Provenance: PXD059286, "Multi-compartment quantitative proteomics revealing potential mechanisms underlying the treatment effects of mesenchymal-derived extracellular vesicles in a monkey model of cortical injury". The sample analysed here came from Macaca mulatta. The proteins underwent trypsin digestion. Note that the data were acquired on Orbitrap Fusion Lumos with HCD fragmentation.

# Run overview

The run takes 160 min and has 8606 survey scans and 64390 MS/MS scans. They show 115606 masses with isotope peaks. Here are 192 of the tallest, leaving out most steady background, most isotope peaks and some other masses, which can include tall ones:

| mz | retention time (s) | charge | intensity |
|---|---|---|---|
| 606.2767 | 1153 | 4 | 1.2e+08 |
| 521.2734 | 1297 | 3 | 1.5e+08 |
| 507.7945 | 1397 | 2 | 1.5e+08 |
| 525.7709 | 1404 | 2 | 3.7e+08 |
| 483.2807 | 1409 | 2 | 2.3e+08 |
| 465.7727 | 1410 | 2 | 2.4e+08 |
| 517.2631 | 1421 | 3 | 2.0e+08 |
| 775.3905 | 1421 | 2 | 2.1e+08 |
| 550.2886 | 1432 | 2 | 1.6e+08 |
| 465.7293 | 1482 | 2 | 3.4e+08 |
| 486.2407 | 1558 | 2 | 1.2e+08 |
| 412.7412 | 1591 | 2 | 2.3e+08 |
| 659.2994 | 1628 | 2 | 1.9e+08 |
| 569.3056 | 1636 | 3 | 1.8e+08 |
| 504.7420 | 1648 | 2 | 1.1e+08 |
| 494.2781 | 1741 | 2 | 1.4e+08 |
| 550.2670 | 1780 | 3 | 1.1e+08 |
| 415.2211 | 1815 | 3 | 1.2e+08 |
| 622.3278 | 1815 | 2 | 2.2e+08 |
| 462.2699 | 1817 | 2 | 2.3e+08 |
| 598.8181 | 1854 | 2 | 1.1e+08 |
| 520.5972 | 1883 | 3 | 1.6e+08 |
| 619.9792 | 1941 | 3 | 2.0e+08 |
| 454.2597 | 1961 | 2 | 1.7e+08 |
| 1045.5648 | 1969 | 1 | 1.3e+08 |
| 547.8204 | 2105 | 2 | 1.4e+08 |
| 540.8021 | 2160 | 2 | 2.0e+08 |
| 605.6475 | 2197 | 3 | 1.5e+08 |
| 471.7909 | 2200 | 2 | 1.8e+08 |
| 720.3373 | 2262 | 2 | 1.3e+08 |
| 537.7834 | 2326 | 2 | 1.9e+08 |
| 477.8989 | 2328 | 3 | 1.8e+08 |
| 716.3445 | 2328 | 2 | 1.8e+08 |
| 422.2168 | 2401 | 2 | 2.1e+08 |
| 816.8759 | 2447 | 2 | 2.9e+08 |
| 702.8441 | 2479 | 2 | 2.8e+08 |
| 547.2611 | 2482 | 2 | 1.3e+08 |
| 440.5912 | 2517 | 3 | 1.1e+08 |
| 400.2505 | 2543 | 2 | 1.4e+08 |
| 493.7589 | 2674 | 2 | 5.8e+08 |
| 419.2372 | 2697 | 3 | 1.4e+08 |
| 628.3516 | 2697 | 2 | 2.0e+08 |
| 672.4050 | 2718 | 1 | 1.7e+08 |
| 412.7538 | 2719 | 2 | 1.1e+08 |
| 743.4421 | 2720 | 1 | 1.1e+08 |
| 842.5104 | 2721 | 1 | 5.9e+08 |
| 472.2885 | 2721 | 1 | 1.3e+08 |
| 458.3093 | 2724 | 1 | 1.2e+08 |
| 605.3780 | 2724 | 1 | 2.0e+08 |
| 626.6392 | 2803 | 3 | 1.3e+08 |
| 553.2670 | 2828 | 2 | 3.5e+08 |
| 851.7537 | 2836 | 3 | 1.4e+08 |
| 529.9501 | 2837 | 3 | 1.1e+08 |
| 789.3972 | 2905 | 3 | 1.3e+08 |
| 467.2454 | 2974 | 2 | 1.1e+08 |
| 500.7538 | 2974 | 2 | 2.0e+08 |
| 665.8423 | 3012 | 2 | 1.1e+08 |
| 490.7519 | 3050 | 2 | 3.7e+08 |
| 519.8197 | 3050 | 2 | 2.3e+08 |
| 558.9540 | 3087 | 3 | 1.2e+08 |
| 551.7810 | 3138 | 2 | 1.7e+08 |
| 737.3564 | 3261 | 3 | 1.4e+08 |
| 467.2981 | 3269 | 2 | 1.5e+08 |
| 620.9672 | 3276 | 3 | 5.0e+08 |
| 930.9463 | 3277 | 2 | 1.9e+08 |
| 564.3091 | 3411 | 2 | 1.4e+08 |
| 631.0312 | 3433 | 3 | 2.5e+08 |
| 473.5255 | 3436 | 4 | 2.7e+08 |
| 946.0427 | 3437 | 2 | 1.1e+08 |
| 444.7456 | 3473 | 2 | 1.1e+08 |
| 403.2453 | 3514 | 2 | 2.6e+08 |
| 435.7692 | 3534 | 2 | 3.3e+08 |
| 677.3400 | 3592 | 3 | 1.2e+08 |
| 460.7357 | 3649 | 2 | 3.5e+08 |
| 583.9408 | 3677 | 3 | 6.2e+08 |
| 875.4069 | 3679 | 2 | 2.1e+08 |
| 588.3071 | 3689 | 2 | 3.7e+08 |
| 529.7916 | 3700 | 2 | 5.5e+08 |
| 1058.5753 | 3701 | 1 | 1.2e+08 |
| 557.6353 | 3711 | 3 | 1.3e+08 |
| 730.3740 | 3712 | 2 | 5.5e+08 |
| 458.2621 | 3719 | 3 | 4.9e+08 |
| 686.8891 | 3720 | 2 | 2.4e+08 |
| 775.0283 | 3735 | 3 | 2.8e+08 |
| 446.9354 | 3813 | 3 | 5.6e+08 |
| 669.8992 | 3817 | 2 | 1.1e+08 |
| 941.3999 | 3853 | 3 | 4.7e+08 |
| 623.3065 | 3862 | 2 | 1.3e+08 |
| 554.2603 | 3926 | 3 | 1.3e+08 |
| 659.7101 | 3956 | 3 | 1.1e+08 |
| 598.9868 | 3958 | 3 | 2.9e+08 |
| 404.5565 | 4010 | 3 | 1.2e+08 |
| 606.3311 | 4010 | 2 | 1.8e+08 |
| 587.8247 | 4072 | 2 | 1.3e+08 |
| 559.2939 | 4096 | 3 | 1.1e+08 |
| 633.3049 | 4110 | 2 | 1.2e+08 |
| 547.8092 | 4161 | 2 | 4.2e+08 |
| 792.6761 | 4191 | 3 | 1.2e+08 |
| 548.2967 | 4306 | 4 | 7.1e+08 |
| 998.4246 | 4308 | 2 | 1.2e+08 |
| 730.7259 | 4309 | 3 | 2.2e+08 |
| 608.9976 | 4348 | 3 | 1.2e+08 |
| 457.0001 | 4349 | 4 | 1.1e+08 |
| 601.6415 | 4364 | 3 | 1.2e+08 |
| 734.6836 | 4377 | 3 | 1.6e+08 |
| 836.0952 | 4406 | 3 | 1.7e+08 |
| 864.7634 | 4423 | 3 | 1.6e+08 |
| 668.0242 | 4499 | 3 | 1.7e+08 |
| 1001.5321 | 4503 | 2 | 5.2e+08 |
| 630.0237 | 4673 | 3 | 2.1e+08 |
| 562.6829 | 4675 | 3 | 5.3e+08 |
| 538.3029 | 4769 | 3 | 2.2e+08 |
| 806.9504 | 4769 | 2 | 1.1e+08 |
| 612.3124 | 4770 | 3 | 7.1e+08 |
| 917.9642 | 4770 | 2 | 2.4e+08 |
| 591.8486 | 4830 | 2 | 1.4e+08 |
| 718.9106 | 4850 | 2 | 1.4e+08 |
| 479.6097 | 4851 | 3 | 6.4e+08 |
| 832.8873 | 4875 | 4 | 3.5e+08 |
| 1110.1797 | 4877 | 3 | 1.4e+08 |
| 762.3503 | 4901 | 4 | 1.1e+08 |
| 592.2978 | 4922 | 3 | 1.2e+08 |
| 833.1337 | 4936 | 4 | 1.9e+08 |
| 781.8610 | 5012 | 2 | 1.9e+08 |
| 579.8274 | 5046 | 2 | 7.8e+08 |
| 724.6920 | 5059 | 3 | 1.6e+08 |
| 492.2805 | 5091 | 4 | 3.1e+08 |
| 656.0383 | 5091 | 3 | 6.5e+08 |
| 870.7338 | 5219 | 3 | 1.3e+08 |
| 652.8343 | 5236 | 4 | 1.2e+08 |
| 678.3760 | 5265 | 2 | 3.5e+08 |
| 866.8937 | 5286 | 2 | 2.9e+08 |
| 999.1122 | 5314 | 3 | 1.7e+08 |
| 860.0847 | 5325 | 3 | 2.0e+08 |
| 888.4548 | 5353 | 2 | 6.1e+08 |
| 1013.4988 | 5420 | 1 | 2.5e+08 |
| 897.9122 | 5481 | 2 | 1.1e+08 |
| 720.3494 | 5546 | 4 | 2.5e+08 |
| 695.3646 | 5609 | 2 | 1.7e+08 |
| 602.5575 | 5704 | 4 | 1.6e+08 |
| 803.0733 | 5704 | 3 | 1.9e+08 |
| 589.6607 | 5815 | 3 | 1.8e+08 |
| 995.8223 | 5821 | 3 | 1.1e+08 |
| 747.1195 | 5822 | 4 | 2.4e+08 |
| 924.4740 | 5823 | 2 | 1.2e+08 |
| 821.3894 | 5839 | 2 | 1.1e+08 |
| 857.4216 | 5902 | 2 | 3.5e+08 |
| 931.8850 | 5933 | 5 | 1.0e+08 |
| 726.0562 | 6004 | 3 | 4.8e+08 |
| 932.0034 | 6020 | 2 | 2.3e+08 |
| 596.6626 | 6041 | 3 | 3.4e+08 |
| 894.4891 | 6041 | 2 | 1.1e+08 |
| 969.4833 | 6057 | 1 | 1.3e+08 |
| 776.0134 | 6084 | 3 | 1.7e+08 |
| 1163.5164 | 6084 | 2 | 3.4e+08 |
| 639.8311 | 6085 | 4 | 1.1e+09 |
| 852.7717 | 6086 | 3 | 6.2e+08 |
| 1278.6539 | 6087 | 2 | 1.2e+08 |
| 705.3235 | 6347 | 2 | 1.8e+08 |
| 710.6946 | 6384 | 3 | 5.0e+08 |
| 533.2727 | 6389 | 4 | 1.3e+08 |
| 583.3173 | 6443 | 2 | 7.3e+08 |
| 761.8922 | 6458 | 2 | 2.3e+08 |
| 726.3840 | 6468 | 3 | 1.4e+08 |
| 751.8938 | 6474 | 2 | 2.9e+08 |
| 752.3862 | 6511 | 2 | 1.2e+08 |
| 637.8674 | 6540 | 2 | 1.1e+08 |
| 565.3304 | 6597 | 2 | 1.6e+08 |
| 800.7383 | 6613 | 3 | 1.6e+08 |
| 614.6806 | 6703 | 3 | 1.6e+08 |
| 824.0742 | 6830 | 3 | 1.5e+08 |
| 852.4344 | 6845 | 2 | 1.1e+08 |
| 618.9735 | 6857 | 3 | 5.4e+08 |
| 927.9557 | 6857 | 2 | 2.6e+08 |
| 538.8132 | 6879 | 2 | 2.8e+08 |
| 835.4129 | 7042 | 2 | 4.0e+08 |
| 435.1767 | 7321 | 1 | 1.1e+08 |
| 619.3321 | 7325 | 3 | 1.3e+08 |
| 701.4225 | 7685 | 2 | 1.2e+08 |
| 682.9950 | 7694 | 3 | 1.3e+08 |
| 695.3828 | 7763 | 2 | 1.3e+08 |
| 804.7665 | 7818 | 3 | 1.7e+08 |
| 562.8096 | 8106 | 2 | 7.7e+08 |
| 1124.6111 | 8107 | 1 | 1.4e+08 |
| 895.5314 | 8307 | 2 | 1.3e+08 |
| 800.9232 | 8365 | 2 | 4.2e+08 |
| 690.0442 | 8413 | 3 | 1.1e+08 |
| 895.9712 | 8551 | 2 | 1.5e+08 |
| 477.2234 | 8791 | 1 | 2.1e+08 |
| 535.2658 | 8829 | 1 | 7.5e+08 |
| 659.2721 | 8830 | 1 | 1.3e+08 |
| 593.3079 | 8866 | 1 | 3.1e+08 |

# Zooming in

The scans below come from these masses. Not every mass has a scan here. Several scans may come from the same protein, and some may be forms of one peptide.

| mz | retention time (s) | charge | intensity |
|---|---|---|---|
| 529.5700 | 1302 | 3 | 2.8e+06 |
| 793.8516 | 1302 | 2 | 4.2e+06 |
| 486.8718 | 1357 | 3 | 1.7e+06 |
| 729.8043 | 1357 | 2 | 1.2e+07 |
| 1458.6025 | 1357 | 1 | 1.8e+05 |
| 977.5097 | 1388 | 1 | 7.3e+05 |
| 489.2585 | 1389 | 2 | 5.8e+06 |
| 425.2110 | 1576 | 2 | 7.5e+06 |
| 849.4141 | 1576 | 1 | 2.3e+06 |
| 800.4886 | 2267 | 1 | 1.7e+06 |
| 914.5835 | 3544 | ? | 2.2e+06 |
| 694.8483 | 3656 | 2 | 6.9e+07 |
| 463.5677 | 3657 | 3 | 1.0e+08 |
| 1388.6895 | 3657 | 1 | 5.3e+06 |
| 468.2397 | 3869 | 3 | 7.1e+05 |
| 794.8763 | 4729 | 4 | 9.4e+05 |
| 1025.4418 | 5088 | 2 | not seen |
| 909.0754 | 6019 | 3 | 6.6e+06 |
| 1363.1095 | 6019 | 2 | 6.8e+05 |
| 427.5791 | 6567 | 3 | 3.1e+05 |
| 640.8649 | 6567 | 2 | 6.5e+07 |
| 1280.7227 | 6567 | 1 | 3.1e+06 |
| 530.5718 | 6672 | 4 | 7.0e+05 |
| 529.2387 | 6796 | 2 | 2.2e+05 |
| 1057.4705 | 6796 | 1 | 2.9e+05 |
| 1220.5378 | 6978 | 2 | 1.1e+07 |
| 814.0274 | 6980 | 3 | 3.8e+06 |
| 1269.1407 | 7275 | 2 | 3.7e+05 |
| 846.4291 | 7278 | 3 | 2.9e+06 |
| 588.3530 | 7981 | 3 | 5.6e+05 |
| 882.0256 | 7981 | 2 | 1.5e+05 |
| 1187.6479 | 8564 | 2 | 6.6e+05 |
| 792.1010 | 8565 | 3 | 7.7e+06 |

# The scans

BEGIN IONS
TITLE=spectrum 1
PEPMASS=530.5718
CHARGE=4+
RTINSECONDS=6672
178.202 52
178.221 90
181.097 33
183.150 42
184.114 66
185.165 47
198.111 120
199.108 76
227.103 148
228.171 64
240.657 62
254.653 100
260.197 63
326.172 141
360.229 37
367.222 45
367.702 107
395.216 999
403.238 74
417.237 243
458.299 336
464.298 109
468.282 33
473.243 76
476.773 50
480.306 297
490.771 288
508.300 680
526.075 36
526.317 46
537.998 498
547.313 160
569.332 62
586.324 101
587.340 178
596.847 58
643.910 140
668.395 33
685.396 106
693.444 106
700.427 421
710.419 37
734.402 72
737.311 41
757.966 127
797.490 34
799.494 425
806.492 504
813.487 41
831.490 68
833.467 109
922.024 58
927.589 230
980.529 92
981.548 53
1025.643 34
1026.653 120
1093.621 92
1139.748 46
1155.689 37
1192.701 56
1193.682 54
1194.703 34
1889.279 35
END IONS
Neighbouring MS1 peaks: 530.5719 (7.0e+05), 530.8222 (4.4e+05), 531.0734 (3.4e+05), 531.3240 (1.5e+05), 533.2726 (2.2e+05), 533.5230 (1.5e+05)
Peak annotations: y2 +LK (260.20) | y4 +PT (458.30) | y5 +E (587.34) | y6 +L (700.43) | y7 +V (799.49) | y8 +K (927.59) | y8^2 (464.30) | y9 +V (1026.65) | y10 +L (1139.75) | y11^2 +F (643.91) | y12^2 +V (693.44) | y13^2 +E (757.97) | y14^2 +P (806.49) | y14^3 (538.00) | b3 +RTH (395.22) | b3^2 (198.11) | b4 +L (508.30) | b4^2 (254.65) | b6 +PE (734.40) | b6^2 (367.70) | b7 +V (833.47) | b7^2 (417.24) | b8 +F (980.53) | b8^2 (490.77) | b9 +L (1093.62) | b9^2 (547.31) | b10^2 +V (596.85) | b14^2 (831.49) | y5-H2O (569.33) | y14-H2O^2 (797.49) | b16-NH3^2 (922.02) | a3 (367.22) | a4 (480.31) | parent-H2O^4 (526.08) | parent-NH3^4 (526.32) | internal PT-H2O (181.10) | internal PT (199.11) | internal PE (227.10) | internal VK (228.17) | internal PEV (326.17) | internal VFL (360.23) | internal PEVF (473.24) | internal PEVFL (586.32) | internal PEVFLV (685.40)
Likeliest peptide: RTHLPEVFLVKVLEPTLK
Reliability: firm
Protein: Vitamin D-binding protein (GC, G7MT44)

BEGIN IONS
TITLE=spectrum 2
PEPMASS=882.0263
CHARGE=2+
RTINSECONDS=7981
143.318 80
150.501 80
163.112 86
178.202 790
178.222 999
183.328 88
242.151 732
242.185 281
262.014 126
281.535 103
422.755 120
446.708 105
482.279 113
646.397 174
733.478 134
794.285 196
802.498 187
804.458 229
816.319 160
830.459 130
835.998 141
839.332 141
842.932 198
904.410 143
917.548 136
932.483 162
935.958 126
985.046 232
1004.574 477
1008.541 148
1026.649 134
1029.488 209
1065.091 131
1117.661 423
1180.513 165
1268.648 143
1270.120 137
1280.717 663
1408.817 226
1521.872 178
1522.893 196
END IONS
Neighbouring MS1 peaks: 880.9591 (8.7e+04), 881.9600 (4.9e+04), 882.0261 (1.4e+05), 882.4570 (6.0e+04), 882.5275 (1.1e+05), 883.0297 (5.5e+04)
Peak annotations: y7 (804.46) | y8 +L (917.55) | y9 +S (1004.57) | y10 +L (1117.66) | y11 +Y (1280.72) | y12 +K (1408.82) | b2 +LQ (242.15) | b5 +LKY (646.40)
Likeliest peptide: LQLKYLSLLTTLSNR
Reliability: firm
Protein: Vitamin D-binding protein (GC, G7MT44)

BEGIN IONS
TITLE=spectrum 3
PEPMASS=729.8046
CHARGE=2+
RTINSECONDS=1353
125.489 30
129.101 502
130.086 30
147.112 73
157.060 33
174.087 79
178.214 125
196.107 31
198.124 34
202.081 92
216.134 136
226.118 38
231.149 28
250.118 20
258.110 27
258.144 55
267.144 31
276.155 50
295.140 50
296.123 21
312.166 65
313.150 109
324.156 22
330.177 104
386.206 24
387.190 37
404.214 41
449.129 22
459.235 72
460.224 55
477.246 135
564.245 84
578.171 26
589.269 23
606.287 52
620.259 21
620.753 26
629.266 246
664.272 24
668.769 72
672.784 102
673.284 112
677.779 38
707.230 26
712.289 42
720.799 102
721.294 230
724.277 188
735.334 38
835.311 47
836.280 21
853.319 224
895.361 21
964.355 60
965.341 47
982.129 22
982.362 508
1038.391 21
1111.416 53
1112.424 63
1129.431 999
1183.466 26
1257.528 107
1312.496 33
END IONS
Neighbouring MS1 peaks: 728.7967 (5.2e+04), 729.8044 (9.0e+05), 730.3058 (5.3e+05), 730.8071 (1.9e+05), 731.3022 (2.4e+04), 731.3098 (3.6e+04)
Peak annotations: y1 +K (147.11) | y2 +E (276.16) | y3 +Q (404.21) | y4 +C(cam) (564.25) | y5 +C(cam) (724.28) | y6 +E (853.32) | y7 +E (982.36) | y8 +F (1129.43) | y9 +K (1257.53) | y9^2 (629.27) | y10^2 +S (672.78) | b2 +NS (202.08) | b3 +K (330.18) | b4 +F (477.25) | b5 +E (606.29) | b6 +E (735.33) | b7 +C(cam) (895.36) | b10 +C(cam)QE (1312.50) | y1-H2O (129.10) | y1-NH3 (130.09) | y2-H2O (258.14) | y3-H2O (386.21) | y3-NH3 (387.19) | y6-H2O (835.31) | y7-H2O (964.36) | y7-NH3 (965.34) | y8-H2O (1111.42) | y9-H2O^2 (620.26) | y9-NH3^2 (620.75) | y10-NH3^2 (664.27) | b3-H2O (312.17) | b3-NH3 (313.15) | b4-H2O (459.24) | b4-NH3 (460.22) | a2 (174.09) | parent-H2O^2 (720.80) | parent-NH3^2 (721.29) | internal SK-H2O (198.12) | internal SK (216.13) | internal QE (258.11) | internal C(cam)C(cam)Q (449.13) | internal EC(cam)C(cam)Q (578.17) | y10^2 isotope (673.28) | y8-H2O isotope (1112.42)
Likeliest peptide: NSKFEEC(cam)C(cam)QEK
Reliability: firm
Protein: Vitamin D-binding protein (GC, G7MT44)

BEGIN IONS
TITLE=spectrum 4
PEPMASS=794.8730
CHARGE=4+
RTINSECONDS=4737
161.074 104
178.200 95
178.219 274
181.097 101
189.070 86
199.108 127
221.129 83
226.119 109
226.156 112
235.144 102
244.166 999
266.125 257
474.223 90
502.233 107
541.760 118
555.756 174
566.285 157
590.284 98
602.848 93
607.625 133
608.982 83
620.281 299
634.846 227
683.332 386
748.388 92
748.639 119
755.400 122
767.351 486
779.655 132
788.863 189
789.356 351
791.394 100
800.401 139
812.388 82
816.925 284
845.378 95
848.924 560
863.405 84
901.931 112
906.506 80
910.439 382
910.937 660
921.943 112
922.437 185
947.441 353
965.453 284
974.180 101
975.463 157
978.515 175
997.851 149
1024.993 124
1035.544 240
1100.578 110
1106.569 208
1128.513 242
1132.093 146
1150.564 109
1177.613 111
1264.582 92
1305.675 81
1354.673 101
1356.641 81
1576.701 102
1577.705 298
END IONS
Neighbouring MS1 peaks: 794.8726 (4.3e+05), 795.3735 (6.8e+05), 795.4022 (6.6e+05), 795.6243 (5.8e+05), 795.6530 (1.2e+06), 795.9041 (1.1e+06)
Peak annotations: y2 +PK (244.17) | y9 (1150.56) | y15^2 (910.94) | y15^3 (607.63) | y16^2 +E (975.46) | y17^2 +V (1024.99) | b2 +HQ (266.13) | b5 +PQE (620.28) | b6 +F (767.35) | b8 +PT (965.45) | b9 +Y (1128.51) | b11 +VE (1356.64) | y2-H2O (226.16) | y4-H2O^2 (235.14) | y15-H2O^2 (901.93) | b8-H2O (947.44) | b8-H2O^2 (474.22) | b9-H2O^2 (555.76) | internal PQEF (502.23) | internal PTYVE (590.28)
Likeliest peptide: HQPQEFPTYVEPTN(deam)DEIC(cam)EAFRKDPK
Reliability: fair
Protein: Vitamin D-binding protein (GC, G7MT44), if the peptide is right

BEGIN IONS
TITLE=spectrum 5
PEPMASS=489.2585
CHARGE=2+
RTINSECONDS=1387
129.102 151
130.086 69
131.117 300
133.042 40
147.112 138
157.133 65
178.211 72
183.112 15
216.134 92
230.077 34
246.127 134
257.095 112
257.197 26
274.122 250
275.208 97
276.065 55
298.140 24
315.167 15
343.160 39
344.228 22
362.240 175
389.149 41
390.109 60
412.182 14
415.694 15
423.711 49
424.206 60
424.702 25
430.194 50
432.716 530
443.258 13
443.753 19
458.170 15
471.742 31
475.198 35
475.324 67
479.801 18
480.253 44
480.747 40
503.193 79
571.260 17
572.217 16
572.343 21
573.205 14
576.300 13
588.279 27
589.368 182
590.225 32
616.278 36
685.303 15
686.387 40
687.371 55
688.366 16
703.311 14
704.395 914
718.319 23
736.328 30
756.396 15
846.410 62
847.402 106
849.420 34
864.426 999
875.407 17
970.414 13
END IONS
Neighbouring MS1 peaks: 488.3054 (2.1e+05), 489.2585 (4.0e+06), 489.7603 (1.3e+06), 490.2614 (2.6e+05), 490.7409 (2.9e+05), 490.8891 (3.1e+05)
Peak annotations: y1 +K (147.11) | y2 +K (275.21) | y3 +S (362.24) | y4 +L (475.32) | y5 +N (589.37) | y6 +D (704.40) | y7 +C(cam) (864.43) | y7^2 (432.72) | b2 +LC(cam) (274.12) | b3 +D (389.15) | b4 +N (503.19) | b5 +L (616.28) | b6 +S (703.31) | y1-H2O (129.10) | y1-NH3 (130.09) | y2-H2O (257.20) | y3-H2O (344.23) | y5-NH3 (572.34) | y6-H2O (686.39) | y6-NH3 (687.37) | y7-H2O (846.41) | y7-NH3 (847.40) | y7-H2O^2 (423.71) | y7-NH3^2 (424.21) | b6-H2O (685.30) | a2 (246.13) | a4 (475.20) | a5 (588.28) | parent-H2O^2 (480.25) | parent-NH3^2 (480.75) | internal SK (216.13) | internal DN (230.08) | internal C(cam)D (276.07) | internal NLS (315.17) | internal DNL (343.16) | internal C(cam)DN (390.11) | internal DNLS (430.19) | C(cam) immonium (133.04)
Likeliest peptide: LC(cam)DNLSKK
Reliability: firm
Protein: Vitamin D-binding protein (GC, G7MT44)

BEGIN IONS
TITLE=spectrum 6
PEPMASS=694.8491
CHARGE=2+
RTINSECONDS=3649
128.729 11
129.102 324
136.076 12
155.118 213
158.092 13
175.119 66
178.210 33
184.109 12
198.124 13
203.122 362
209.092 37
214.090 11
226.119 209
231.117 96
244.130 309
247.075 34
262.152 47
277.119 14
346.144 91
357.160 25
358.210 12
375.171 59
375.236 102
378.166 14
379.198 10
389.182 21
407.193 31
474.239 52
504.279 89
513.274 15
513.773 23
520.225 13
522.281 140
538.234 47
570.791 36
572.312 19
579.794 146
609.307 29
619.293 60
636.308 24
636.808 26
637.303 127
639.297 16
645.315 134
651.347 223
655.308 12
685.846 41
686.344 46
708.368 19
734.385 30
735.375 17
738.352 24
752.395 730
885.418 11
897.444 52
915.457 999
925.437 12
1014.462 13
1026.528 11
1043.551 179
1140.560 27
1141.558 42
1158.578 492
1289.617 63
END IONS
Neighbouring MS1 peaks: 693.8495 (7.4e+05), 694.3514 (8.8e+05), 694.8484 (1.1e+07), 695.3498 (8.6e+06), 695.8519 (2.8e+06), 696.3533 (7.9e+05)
Peak annotations: y1 +R (175.12) | y2 +S (262.15) | y3 +L (375.24) | y4 +E (504.28) | y5 +F (651.35) | y6 +T (752.40) | y7 +Y (915.46) | y8 +K (1043.55) | y8^2 (522.28) | y9 +D (1158.58) | y9^2 (579.79) | y10 +M (1289.62) | y10^2 (645.32) | b2 +VM (231.12) | b3 +D (346.14) | b4 +K (474.24) | b5 +Y (637.30) | b6 +T (738.35) | b7 +F (885.42) | b8 +E (1014.46) | y1-NH3 (158.09) | y3-NH3 (358.21) | y6-H2O (734.39) | y6-NH3 (735.38) | y7-H2O (897.44) | y8-NH3 (1026.53) | y8-H2O^2 (513.27) | y9-H2O (1140.56) | y9-NH3 (1141.56) | y9-H2O^2 (570.79) | y10-H2O^2 (636.31) | b5-H2O (619.29) | a2 (203.12) | a5 (609.31) | parent-H2O^2 (685.85) | internal DK (244.13) | internal MD (247.08) | internal FE (277.12) | internal MDK (375.17) | internal TFE (378.17) | internal DKY (407.19) | internal MDKY (538.23) | Y immonium (136.08) | y10-H2O^2 isotope (636.81) | parent-H2O^2 isotope (686.34)
Likeliest peptide: VMDKYTFELSR
Reliability: firm
Protein: Vitamin D-binding protein (GC, G7MT44)

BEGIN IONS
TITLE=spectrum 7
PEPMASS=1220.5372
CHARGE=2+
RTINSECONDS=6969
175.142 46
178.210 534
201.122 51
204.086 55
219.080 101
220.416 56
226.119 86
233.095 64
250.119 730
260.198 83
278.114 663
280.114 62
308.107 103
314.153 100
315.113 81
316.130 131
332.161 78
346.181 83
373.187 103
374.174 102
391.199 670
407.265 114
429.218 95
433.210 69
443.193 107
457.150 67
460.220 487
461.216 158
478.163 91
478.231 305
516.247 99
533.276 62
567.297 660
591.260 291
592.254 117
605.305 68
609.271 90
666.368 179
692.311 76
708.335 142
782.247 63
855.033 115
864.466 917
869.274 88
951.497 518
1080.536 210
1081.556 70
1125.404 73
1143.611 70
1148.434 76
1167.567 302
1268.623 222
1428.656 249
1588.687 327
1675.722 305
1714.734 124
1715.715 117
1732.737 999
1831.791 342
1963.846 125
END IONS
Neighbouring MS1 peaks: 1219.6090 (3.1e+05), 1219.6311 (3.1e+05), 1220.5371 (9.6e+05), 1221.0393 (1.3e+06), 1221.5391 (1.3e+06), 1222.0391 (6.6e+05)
Peak annotations: y2 +LK (260.20) | y3 +F (407.27) | y4 +C(cam) (567.30) | y5 +V (666.37) | y7 +PT (864.47) | y8 +S (951.50) | y9 +E (1080.54) | y10 +S (1167.57) | y11 +T (1268.62) | y12 +C(cam) (1428.66) | y13 +C(cam) (1588.69) | y14 +S (1675.72) | y15 +G (1732.74) | y16 +V (1831.79) | b2 +NY (278.11) | b3 +L (391.20) | b4 +S (478.23) | b5 +M (609.27) | b6 +V (708.34) | y15-H2O (1714.73) | y15-NH3 (1715.72) | b3-H2O (373.19) | b3-NH3 (374.17) | b4-H2O (460.22) | b5-H2O (591.26) | a2 (250.12) | internal LS (201.12) | internal SM (219.08) | internal C(cam)F-CO (280.11) | internal C(cam)F (308.11) | internal C(cam)TSE (478.16)
Likeliest peptide: NYLSMVGSC(cam)C(cam)TSESPTVC(cam)FLK
Reliability: firm
Protein: Vitamin D-binding protein (GC, G7MT44)

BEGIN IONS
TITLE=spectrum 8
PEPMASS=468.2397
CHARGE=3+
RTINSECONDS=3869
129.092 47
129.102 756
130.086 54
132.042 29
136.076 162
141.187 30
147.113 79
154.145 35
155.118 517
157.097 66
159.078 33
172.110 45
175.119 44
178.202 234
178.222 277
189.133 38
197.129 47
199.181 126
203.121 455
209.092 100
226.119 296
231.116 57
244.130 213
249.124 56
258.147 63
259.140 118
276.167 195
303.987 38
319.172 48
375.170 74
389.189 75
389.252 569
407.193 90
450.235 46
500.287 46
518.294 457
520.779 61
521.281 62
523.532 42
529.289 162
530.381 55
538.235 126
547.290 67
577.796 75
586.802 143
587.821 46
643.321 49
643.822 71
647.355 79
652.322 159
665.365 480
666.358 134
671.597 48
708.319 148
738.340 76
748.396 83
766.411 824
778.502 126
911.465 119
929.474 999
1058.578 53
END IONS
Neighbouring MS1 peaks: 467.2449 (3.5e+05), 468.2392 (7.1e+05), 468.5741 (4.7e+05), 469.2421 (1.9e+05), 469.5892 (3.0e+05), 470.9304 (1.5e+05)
Relative to scan 6, the neutral mass is about 14.01 Da heavier. Recurring here: that scan's b2. Moved by the same mass: scan 6's y1 to 189.13, y2 to 276.17, y3 to 389.25, y4 to 518.29, y5 to 665.37.
Peak annotations: y1 +R(me) (189.13) | y2 +S (276.17) | y3 +L (389.25) | y4 +E (518.29) | y5 +F (665.37) | y6 +T (766.41) | y7 +Y (929.47) | y8^2 +K (529.29) | y9^2 +D (586.80) | y10^2 +M (652.32) | b2 +VM (231.12) | y1-NH3 (172.11) | y2-NH3 (259.14) | y4-H2O (500.29) | y5-H2O (647.36) | y6-H2O (748.40) | y7-H2O (911.47) | y8-NH3^2 (520.78) | y9-H2O^2 (577.80) | y10-H2O^2 (643.32) | a2 (203.12) | internal DK (244.13) | internal TF (249.12) | internal MDK (375.17) | internal DKY (407.19) | internal MDKY (538.24) | Y immonium (136.08) | y8-NH3^2 isotope (521.28) | y10-H2O^2 isotope (643.82)
Likeliest peptide: VMDKYTFELSR(me)
Reliability: good
Protein: Vitamin D-binding protein (GC, G7MT44)

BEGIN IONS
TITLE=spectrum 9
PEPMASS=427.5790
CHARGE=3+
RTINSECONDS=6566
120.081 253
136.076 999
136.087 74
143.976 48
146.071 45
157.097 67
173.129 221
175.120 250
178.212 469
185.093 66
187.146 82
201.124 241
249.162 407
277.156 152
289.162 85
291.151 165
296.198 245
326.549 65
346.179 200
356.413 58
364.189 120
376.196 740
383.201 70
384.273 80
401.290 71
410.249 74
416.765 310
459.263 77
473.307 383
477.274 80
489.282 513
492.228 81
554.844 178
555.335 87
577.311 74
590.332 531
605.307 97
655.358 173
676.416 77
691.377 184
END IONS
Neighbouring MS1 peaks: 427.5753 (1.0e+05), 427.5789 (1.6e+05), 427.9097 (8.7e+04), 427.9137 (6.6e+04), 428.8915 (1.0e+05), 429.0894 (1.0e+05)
Peak annotations: y1 +R (175.12) | y2 +N (289.16) | y3 +S (376.20) | y4 +L (489.28) | y5 +T (590.33) | y6 +T (691.38) | b2 +YL (277.16) | b3 +S (364.19) | b4 +L (477.27) | b3-H2O (346.18) | b4-H2O (459.26) | a2 (249.16) | internal LS-CO (173.13) | internal LS (201.12) | Y immonium (136.08)
Likeliest peptide: YLSLLTTLSNR
Reliability: firm
Protein: Vitamin D-binding protein (GC, G7MT44)

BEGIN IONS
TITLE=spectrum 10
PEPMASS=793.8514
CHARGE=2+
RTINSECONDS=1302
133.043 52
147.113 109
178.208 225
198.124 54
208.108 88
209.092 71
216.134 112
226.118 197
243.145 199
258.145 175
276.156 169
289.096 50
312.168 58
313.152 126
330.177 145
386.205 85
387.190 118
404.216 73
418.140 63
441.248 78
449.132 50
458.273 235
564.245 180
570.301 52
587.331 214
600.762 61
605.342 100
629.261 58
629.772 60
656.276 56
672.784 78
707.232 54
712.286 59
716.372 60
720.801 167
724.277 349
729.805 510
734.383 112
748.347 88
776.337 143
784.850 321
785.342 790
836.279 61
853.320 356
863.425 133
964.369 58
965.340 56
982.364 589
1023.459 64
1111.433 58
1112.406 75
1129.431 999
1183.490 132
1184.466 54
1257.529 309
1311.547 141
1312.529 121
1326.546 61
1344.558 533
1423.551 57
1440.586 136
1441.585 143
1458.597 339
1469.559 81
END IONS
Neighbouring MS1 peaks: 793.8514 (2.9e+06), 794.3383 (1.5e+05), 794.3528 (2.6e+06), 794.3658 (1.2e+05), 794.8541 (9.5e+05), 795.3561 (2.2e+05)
Compared with scan 3, this peptide measures about 128.09 Da heavier. The peaks in common include that scan's y4, y5, y6, y7, y8, y9, y9^2 and y10^2. Shifted by that mass: that scan's b2 to 330.18 (b3 here), b3 to 458.27 (b4 here), b4 to 605.34 (b5 here), b5 to 734.38 (b6 here), b6 to 863.43 (b7 here).
Peak annotations: y1 +K (147.11) | y2 +E (276.16) | y3 +Q (404.22) | y4 +C(cam) (564.25) | y5 +C(cam) (724.28) | y6 +E (853.32) | y7 +E (982.36) | y8 +F (1129.43) | y9 +K (1257.53) | y9^2 (629.26) | y10 +S (1344.56) | y10^2 (672.78) | y11 +N (1458.60) | y11^2 (729.81) | b2 +KN (243.15) | b3 +S (330.18) | b4 +K (458.27) | b5 +F (605.34) | b6 +E (734.38) | b7 +E (863.43) | b8 +C(cam) (1023.46) | b9 +C(cam) (1183.49) | b10 +Q (1311.55) | b10^2 (656.28) | b11 +E (1440.59) | b11^2 (720.80) | y2-H2O (258.15) | y3-H2O (386.21) | y3-NH3 (387.19) | y7-NH3 (965.34) | y8-NH3 (1112.41) | y10-H2O (1326.55) | y11-NH3 (1441.59) | b2-NH3 (226.12) | b3-H2O (312.17) | b3-NH3 (313.15) | b4-NH3 (441.25) | b5-H2O (587.33) | b6-H2O (716.37) | b11-NH3 (1423.55) | b11-NH3^2 (712.29) | parent-H2O^2 (784.85) | parent-NH3^2 (785.34) | internal SK-H2O (198.12) | internal SK (216.13) | internal C(cam)Q (289.10) | internal C(cam)QE (418.14) | C(cam) immonium (133.04)
Likeliest peptide: KNSKFEEC(cam)C(cam)QEK
Reliability: firm
Protein: Vitamin D-binding protein (GC, G7MT44)

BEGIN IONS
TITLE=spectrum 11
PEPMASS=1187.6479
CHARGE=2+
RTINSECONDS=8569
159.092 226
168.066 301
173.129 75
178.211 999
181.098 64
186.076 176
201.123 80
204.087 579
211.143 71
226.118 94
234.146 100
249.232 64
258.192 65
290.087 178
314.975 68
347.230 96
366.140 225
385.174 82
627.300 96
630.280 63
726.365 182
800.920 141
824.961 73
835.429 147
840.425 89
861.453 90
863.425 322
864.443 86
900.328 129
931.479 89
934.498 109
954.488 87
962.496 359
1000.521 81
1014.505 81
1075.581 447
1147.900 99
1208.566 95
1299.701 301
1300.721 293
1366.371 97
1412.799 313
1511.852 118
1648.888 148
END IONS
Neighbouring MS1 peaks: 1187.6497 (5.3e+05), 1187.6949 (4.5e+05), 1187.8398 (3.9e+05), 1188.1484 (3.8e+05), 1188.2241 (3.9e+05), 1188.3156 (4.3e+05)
Peak annotations: y2 +SK (234.15) | y3 +L (347.23) | y12 (1299.70) | y13 +L (1412.80) | y14 +V (1511.85) | y15^2 +H (824.96) | b7 (726.37) | b8 +H (863.43) | b9 +V (962.50) | b10 +L (1075.58) | b15^2 (800.92) | y9-H2O (1000.52) | a8 (835.43) | a9 (934.50) | internal PTAD (385.17) | internal PTADLE (627.30)
Likeliest peptide: VPTADLEHVLPLAEDVTNILSK
Reliability: good
Protein: Vitamin D-binding protein (GC, G7MT44)

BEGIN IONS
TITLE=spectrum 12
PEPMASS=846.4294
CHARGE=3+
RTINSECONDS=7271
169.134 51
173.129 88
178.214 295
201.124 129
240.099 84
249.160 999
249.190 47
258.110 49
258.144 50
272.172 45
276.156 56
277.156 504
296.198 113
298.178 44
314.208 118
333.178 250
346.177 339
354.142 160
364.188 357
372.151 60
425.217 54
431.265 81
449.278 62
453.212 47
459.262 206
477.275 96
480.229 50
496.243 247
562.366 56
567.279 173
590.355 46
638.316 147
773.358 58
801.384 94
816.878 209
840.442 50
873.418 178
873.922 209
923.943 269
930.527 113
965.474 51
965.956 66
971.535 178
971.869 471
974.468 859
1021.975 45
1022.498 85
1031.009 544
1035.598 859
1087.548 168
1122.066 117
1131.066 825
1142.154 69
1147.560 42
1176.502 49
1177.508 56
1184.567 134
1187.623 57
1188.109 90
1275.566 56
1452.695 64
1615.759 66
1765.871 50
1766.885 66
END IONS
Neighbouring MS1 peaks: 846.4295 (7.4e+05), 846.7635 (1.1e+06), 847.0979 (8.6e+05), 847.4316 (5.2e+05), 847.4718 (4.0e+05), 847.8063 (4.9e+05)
Against scan 9, the neutral mass is about 1256.55 Da heavier. Recurring here: scan 9's b2, b3 and b4.
Peak annotations: y2 +EK (276.16) | y3 +G (333.18) | y4 +Y (496.24) | y5 +A (567.28) | y6 +A (638.32) | y7 +Y (801.38) | y10 +C(cam)SQ (1176.50) | y11 +V (1275.57) | y13^2 +NR (773.36) | y14^2 +S (816.88) | y15^2 +L (873.42) | y16^2 +T (923.94) | y17^2 +T (974.47) | y18^2 +L (1031.01) | y19^2 +L (1087.55) | y20^2 +S (1131.07) | b2 +YL (277.16) | b3 +S (364.19) | b4 +L (477.28) | b5 +L (590.36) | y2-H2O (258.14) | y17-NH3^2 (965.96) | y18-NH3^2 (1022.50) | y20-H2O^2 (1122.07) | b3-H2O (346.18) | b4-H2O (459.26) | a2 (249.16) | a4 (449.28) | internal LS-CO (173.13) | internal LS (201.12) | internal LSL-H2O (296.20) | internal LSL (314.21) | y15^2 isotope (873.92) | y10 isotope (1177.51)
Likeliest peptide: YLSLLTTLSNRVC(cam)SQYAAYGEK
Reliability: firm
Protein: Vitamin D-binding protein (GC, G7MT44)

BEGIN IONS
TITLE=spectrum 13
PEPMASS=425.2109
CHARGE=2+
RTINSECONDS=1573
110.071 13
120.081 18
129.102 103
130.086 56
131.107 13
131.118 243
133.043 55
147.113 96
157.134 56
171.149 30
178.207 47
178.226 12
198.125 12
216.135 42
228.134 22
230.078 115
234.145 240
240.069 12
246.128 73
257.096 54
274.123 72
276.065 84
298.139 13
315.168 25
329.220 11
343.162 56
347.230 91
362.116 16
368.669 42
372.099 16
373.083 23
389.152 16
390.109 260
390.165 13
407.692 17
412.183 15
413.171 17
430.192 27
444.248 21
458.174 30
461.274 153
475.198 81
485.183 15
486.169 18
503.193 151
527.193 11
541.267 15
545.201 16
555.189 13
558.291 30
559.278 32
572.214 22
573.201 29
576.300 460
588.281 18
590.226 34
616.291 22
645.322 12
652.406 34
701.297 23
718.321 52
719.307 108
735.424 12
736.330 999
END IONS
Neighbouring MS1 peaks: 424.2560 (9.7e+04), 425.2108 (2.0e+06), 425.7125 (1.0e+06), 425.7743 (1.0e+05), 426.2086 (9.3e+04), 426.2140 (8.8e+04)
Relative to scan 5, the neutral mass is about 128.10 Da lighter. Recurring here: scan 5's b2, b3, b4 and y1. Shifted by that mass: that scan's y3 to 234.15 (y2 here), y4 to 347.23 (y3 here), y5 to 461.27 (y4 here), y6 to 576.30 (y5 here), y7 to 736.33 (y6 here).
Peak annotations: y1 +K (147.11) | y2 +S (234.15) | y3 +L (347.23) | y4 +N (461.27) | y5 +D (576.30) | y6 +C(cam) (736.33) | y6^2 (368.67) | b2 +LC(cam) (274.12) | b3 +D (389.15) | b4 +N (503.19) | y1-H2O (129.10) | y1-NH3 (130.09) | y2-H2O (216.14) | y3-H2O (329.22) | y4-NH3 (444.25) | y5-H2O (558.29) | y5-NH3 (559.28) | y6-H2O (718.32) | y6-NH3 (719.31) | b4-H2O (485.18) | b4-NH3 (486.17) | a2 (246.13) | a4 (475.20) | internal NL (228.13) | internal DN (230.08) | internal C(cam)D (276.07) | internal NLS (315.17) | internal DNL (343.16) | internal C(cam)DN (390.11) | internal DNLS (430.19) | C(cam) immonium (133.04)
Likeliest peptide: LC(cam)DNLSK
Reliability: firm
Protein: Vitamin D-binding protein (GC, G7MT44)

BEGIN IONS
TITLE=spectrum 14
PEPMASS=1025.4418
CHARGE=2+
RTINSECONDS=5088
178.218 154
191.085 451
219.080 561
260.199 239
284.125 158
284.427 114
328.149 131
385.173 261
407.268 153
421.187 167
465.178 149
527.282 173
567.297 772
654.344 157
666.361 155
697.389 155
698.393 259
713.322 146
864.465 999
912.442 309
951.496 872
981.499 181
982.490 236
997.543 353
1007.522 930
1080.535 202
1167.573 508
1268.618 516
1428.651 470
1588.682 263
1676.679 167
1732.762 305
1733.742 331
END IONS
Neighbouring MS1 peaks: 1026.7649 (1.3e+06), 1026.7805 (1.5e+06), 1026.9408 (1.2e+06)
Relative to scan 7, this peptide measures about 390.19 Da lighter. Recurring here: scan 7's y5, y7, y8, y9, y10, y11, y12 and y13. Shifted by that mass: that scan's b5 to 219.08 (b2 here).
Peak annotations: y2 +LK (260.20) | y3 +F (407.27) | y4 +C(cam) (567.30) | y5 +V (666.36) | y7 +PT (864.47) | y8 +S (951.50) | y9 +E (1080.54) | y10 +S (1167.57) | y11 +T (1268.62) | y12 +C(cam) (1428.65) | y13 +C(cam) (1588.68) | b2 +SM (219.08) | a2 (191.09)
Likeliest peptide: SMVGSC(cam)C(cam)TSESPTVC(cam)FLK
Reliability: firm
Protein: Vitamin D-binding protein (GC, G7MT44)

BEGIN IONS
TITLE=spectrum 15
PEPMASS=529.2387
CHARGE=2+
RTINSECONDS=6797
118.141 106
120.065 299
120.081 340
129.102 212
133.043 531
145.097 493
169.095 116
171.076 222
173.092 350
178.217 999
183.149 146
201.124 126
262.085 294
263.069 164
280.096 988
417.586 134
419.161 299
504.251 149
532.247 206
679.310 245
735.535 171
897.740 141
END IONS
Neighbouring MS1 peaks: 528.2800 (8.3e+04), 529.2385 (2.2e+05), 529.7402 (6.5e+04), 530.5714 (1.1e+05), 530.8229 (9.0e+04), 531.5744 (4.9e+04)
Peak annotations: y1 +T (120.07) | y2 +C(cam) (280.10) | b2 +TA (173.09) | b4 +MD (419.16) | b5 +I (532.25) | b6 +F (679.31) | y2-H2O (262.09) | a2 (145.10) | a5 (504.25) | F immonium (120.08) | C(cam) immonium (133.04)
Likeliest peptide: TAMDIFVC(cam)T
Reliability: firm
Protein: Vitamin D-binding protein (GC, G7MT44)

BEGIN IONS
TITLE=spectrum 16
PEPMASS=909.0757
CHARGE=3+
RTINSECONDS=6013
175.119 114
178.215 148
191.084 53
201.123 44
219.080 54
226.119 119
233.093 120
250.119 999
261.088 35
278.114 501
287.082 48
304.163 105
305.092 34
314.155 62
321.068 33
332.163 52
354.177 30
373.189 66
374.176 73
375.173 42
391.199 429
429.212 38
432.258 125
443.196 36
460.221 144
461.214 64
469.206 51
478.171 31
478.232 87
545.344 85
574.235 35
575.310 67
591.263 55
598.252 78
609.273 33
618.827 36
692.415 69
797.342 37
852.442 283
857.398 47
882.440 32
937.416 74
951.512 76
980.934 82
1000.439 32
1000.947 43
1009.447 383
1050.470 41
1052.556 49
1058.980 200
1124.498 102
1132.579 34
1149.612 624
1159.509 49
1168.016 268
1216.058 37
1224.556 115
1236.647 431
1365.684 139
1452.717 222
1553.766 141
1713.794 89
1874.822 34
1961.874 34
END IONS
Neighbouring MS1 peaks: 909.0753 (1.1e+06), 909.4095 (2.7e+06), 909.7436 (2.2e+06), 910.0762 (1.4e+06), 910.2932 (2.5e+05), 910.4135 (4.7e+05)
Compared with scan 7, this peptide measures about 285.15 Da heavier. The peaks in common include scan 7's b2, b3, b4 and b5. Shifted by that mass: that scan's y2 to 545.34 (y4 here), y3 to 692.42 (y5 here), y4 to 852.44 (y6 here), y5 to 951.51 (y7 here), y7 to 1149.61 (y9 here).
Peak annotations: y1 +R (175.12) | y2 +E (304.16) | y3 +K (432.26) | y4 +L (545.34) | y5 +F (692.42) | y6 +C(cam) (852.44) | y7 +V (951.51) | y8 +T (1052.56) | y9 +P (1149.61) | y9^2 (575.31) | y10 +S (1236.65) | y10^2 (618.83) | y11 +E (1365.68) | y12 +S (1452.72) | y13 +T (1553.77) | y14 +C(cam) (1713.79) | y14^2 (857.40) | y15^2 +C(cam) (937.42) | y16^2 +S (980.93) | y17^2 +G (1009.45) | y18^2 +V (1058.98) | y19^2 +M (1124.50) | y20^2 +S (1168.02) | y21^2 +L (1224.56) | b2 +NY (278.11) | b3 +L (391.20) | b4 +S (478.23) | b5 +M (609.27) | y9-NH3 (1132.58) | y17-H2O^2 (1000.44) | y18-NH3^2 (1050.47) | y20-NH3^2 (1159.51) | y21-NH3^2 (1216.06) | b2-NH3 (261.09) | b3-H2O (373.19) | b3-NH3 (374.18) | b4-H2O (460.22) | b5-H2O (591.26) | a2 (250.12) | internal SM-CO (191.08) | internal LS (201.12) | internal SM (219.08) | internal GSC(cam)-H2O (287.08) | internal GSC(cam) (305.09) | internal LSM-H2O (314.16) | internal C(cam)C(cam) (321.07) | internal LSM (332.16) | internal SMVG (375.17) | y17-H2O^2 isotope (1000.95)
Likeliest peptide: NYLSMVGSC(cam)C(cam)TSESPTVC(cam)FLKER
Reliability: firm
Protein: Vitamin D-binding protein (GC, G7MT44)

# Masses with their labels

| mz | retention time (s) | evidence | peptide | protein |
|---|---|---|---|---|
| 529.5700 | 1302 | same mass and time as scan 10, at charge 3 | KNSKFEEC(cam)C(cam)QEK | Vitamin D-binding protein (G7MT44) |
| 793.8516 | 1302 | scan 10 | KNSKFEEC(cam)C(cam)QEK | Vitamin D-binding protein (G7MT44) |
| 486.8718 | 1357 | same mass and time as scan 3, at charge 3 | NSKFEEC(cam)C(cam)QEK | Vitamin D-binding protein (G7MT44) |
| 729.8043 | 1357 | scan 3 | NSKFEEC(cam)C(cam)QEK | Vitamin D-binding protein (G7MT44) |
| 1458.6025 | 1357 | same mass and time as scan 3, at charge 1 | NSKFEEC(cam)C(cam)QEK | Vitamin D-binding protein (G7MT44) |
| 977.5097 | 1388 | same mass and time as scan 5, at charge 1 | LC(cam)DNLSKK | Vitamin D-binding protein (G7MT44) |
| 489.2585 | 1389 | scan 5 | LC(cam)DNLSKK | Vitamin D-binding protein (G7MT44) |
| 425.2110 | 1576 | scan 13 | LC(cam)DNLSK | Vitamin D-binding protein (G7MT44) |
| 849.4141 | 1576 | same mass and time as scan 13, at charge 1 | LC(cam)DNLSK | Vitamin D-binding protein (G7MT44) |
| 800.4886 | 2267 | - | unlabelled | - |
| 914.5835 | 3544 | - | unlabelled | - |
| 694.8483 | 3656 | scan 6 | VMDKYTFELSR | Vitamin D-binding protein (G7MT44) |
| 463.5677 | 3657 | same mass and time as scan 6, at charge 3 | VMDKYTFELSR | Vitamin D-binding protein (G7MT44) |
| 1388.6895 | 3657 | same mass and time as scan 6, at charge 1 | VMDKYTFELSR | Vitamin D-binding protein (G7MT44) |
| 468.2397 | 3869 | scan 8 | VMDKYTFELSR(me) | Vitamin D-binding protein (G7MT44) |
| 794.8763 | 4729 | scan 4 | HQPQEFPTYVEPTN(deam)DEIC(cam)EAFRKDPK (uncertain) | Vitamin D-binding protein (G7MT44), if the peptide is right |
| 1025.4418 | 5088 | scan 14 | SMVGSC(cam)C(cam)TSESPTVC(cam)FLK | Vitamin D-binding protein (G7MT44) |
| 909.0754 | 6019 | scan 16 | NYLSMVGSC(cam)C(cam)TSESPTVC(cam)FLKER | Vitamin D-binding protein (G7MT44) |
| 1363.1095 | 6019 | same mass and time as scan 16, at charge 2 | NYLSMVGSC(cam)C(cam)TSESPTVC(cam)FLKER | Vitamin D-binding protein (G7MT44) |
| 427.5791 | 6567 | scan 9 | YLSLLTTLSNR | Vitamin D-binding protein (G7MT44) |
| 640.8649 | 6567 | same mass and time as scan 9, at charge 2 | YLSLLTTLSNR | Vitamin D-binding protein (G7MT44) |
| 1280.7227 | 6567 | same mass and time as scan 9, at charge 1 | YLSLLTTLSNR | Vitamin D-binding protein (G7MT44) |
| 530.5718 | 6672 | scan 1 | RTHLPEVFLVKVLEPTLK | Vitamin D-binding protein (G7MT44) |
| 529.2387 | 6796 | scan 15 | TAMDIFVC(cam)T | Vitamin D-binding protein (G7MT44) |
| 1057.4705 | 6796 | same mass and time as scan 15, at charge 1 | TAMDIFVC(cam)T | Vitamin D-binding protein (G7MT44) |
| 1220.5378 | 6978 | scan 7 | NYLSMVGSC(cam)C(cam)TSESPTVC(cam)FLK | Vitamin D-binding protein (G7MT44) |
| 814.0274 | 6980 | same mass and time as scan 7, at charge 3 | NYLSMVGSC(cam)C(cam)TSESPTVC(cam)FLK | Vitamin D-binding protein (G7MT44) |
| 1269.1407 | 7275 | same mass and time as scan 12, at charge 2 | YLSLLTTLSNRVC(cam)SQYAAYGEK | Vitamin D-binding protein (G7MT44) |
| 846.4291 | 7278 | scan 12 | YLSLLTTLSNRVC(cam)SQYAAYGEK | Vitamin D-binding protein (G7MT44) |
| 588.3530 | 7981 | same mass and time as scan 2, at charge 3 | LQLKYLSLLTTLSNR | Vitamin D-binding protein (G7MT44) |
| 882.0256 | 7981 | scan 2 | LQLKYLSLLTTLSNR | Vitamin D-binding protein (G7MT44) |
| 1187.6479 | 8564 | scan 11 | VPTADLEHVLPLAEDVTNILSK | Vitamin D-binding protein (G7MT44) |
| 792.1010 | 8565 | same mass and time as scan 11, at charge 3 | VPTADLEHVLPLAEDVTNILSK | Vitamin D-binding protein (G7MT44) |

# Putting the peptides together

- Scans 1, 2, 3, 5, 6, 7, 8, 9, 10, 11, 12, 13, 14, 15 and 16: 14 peptides of Vitamin D-binding protein (GC, G7MT44). These scans cover residues 197-245, 259-280, 301-328 and 358-386 of its 490 residues. Scan 4 may belong here too.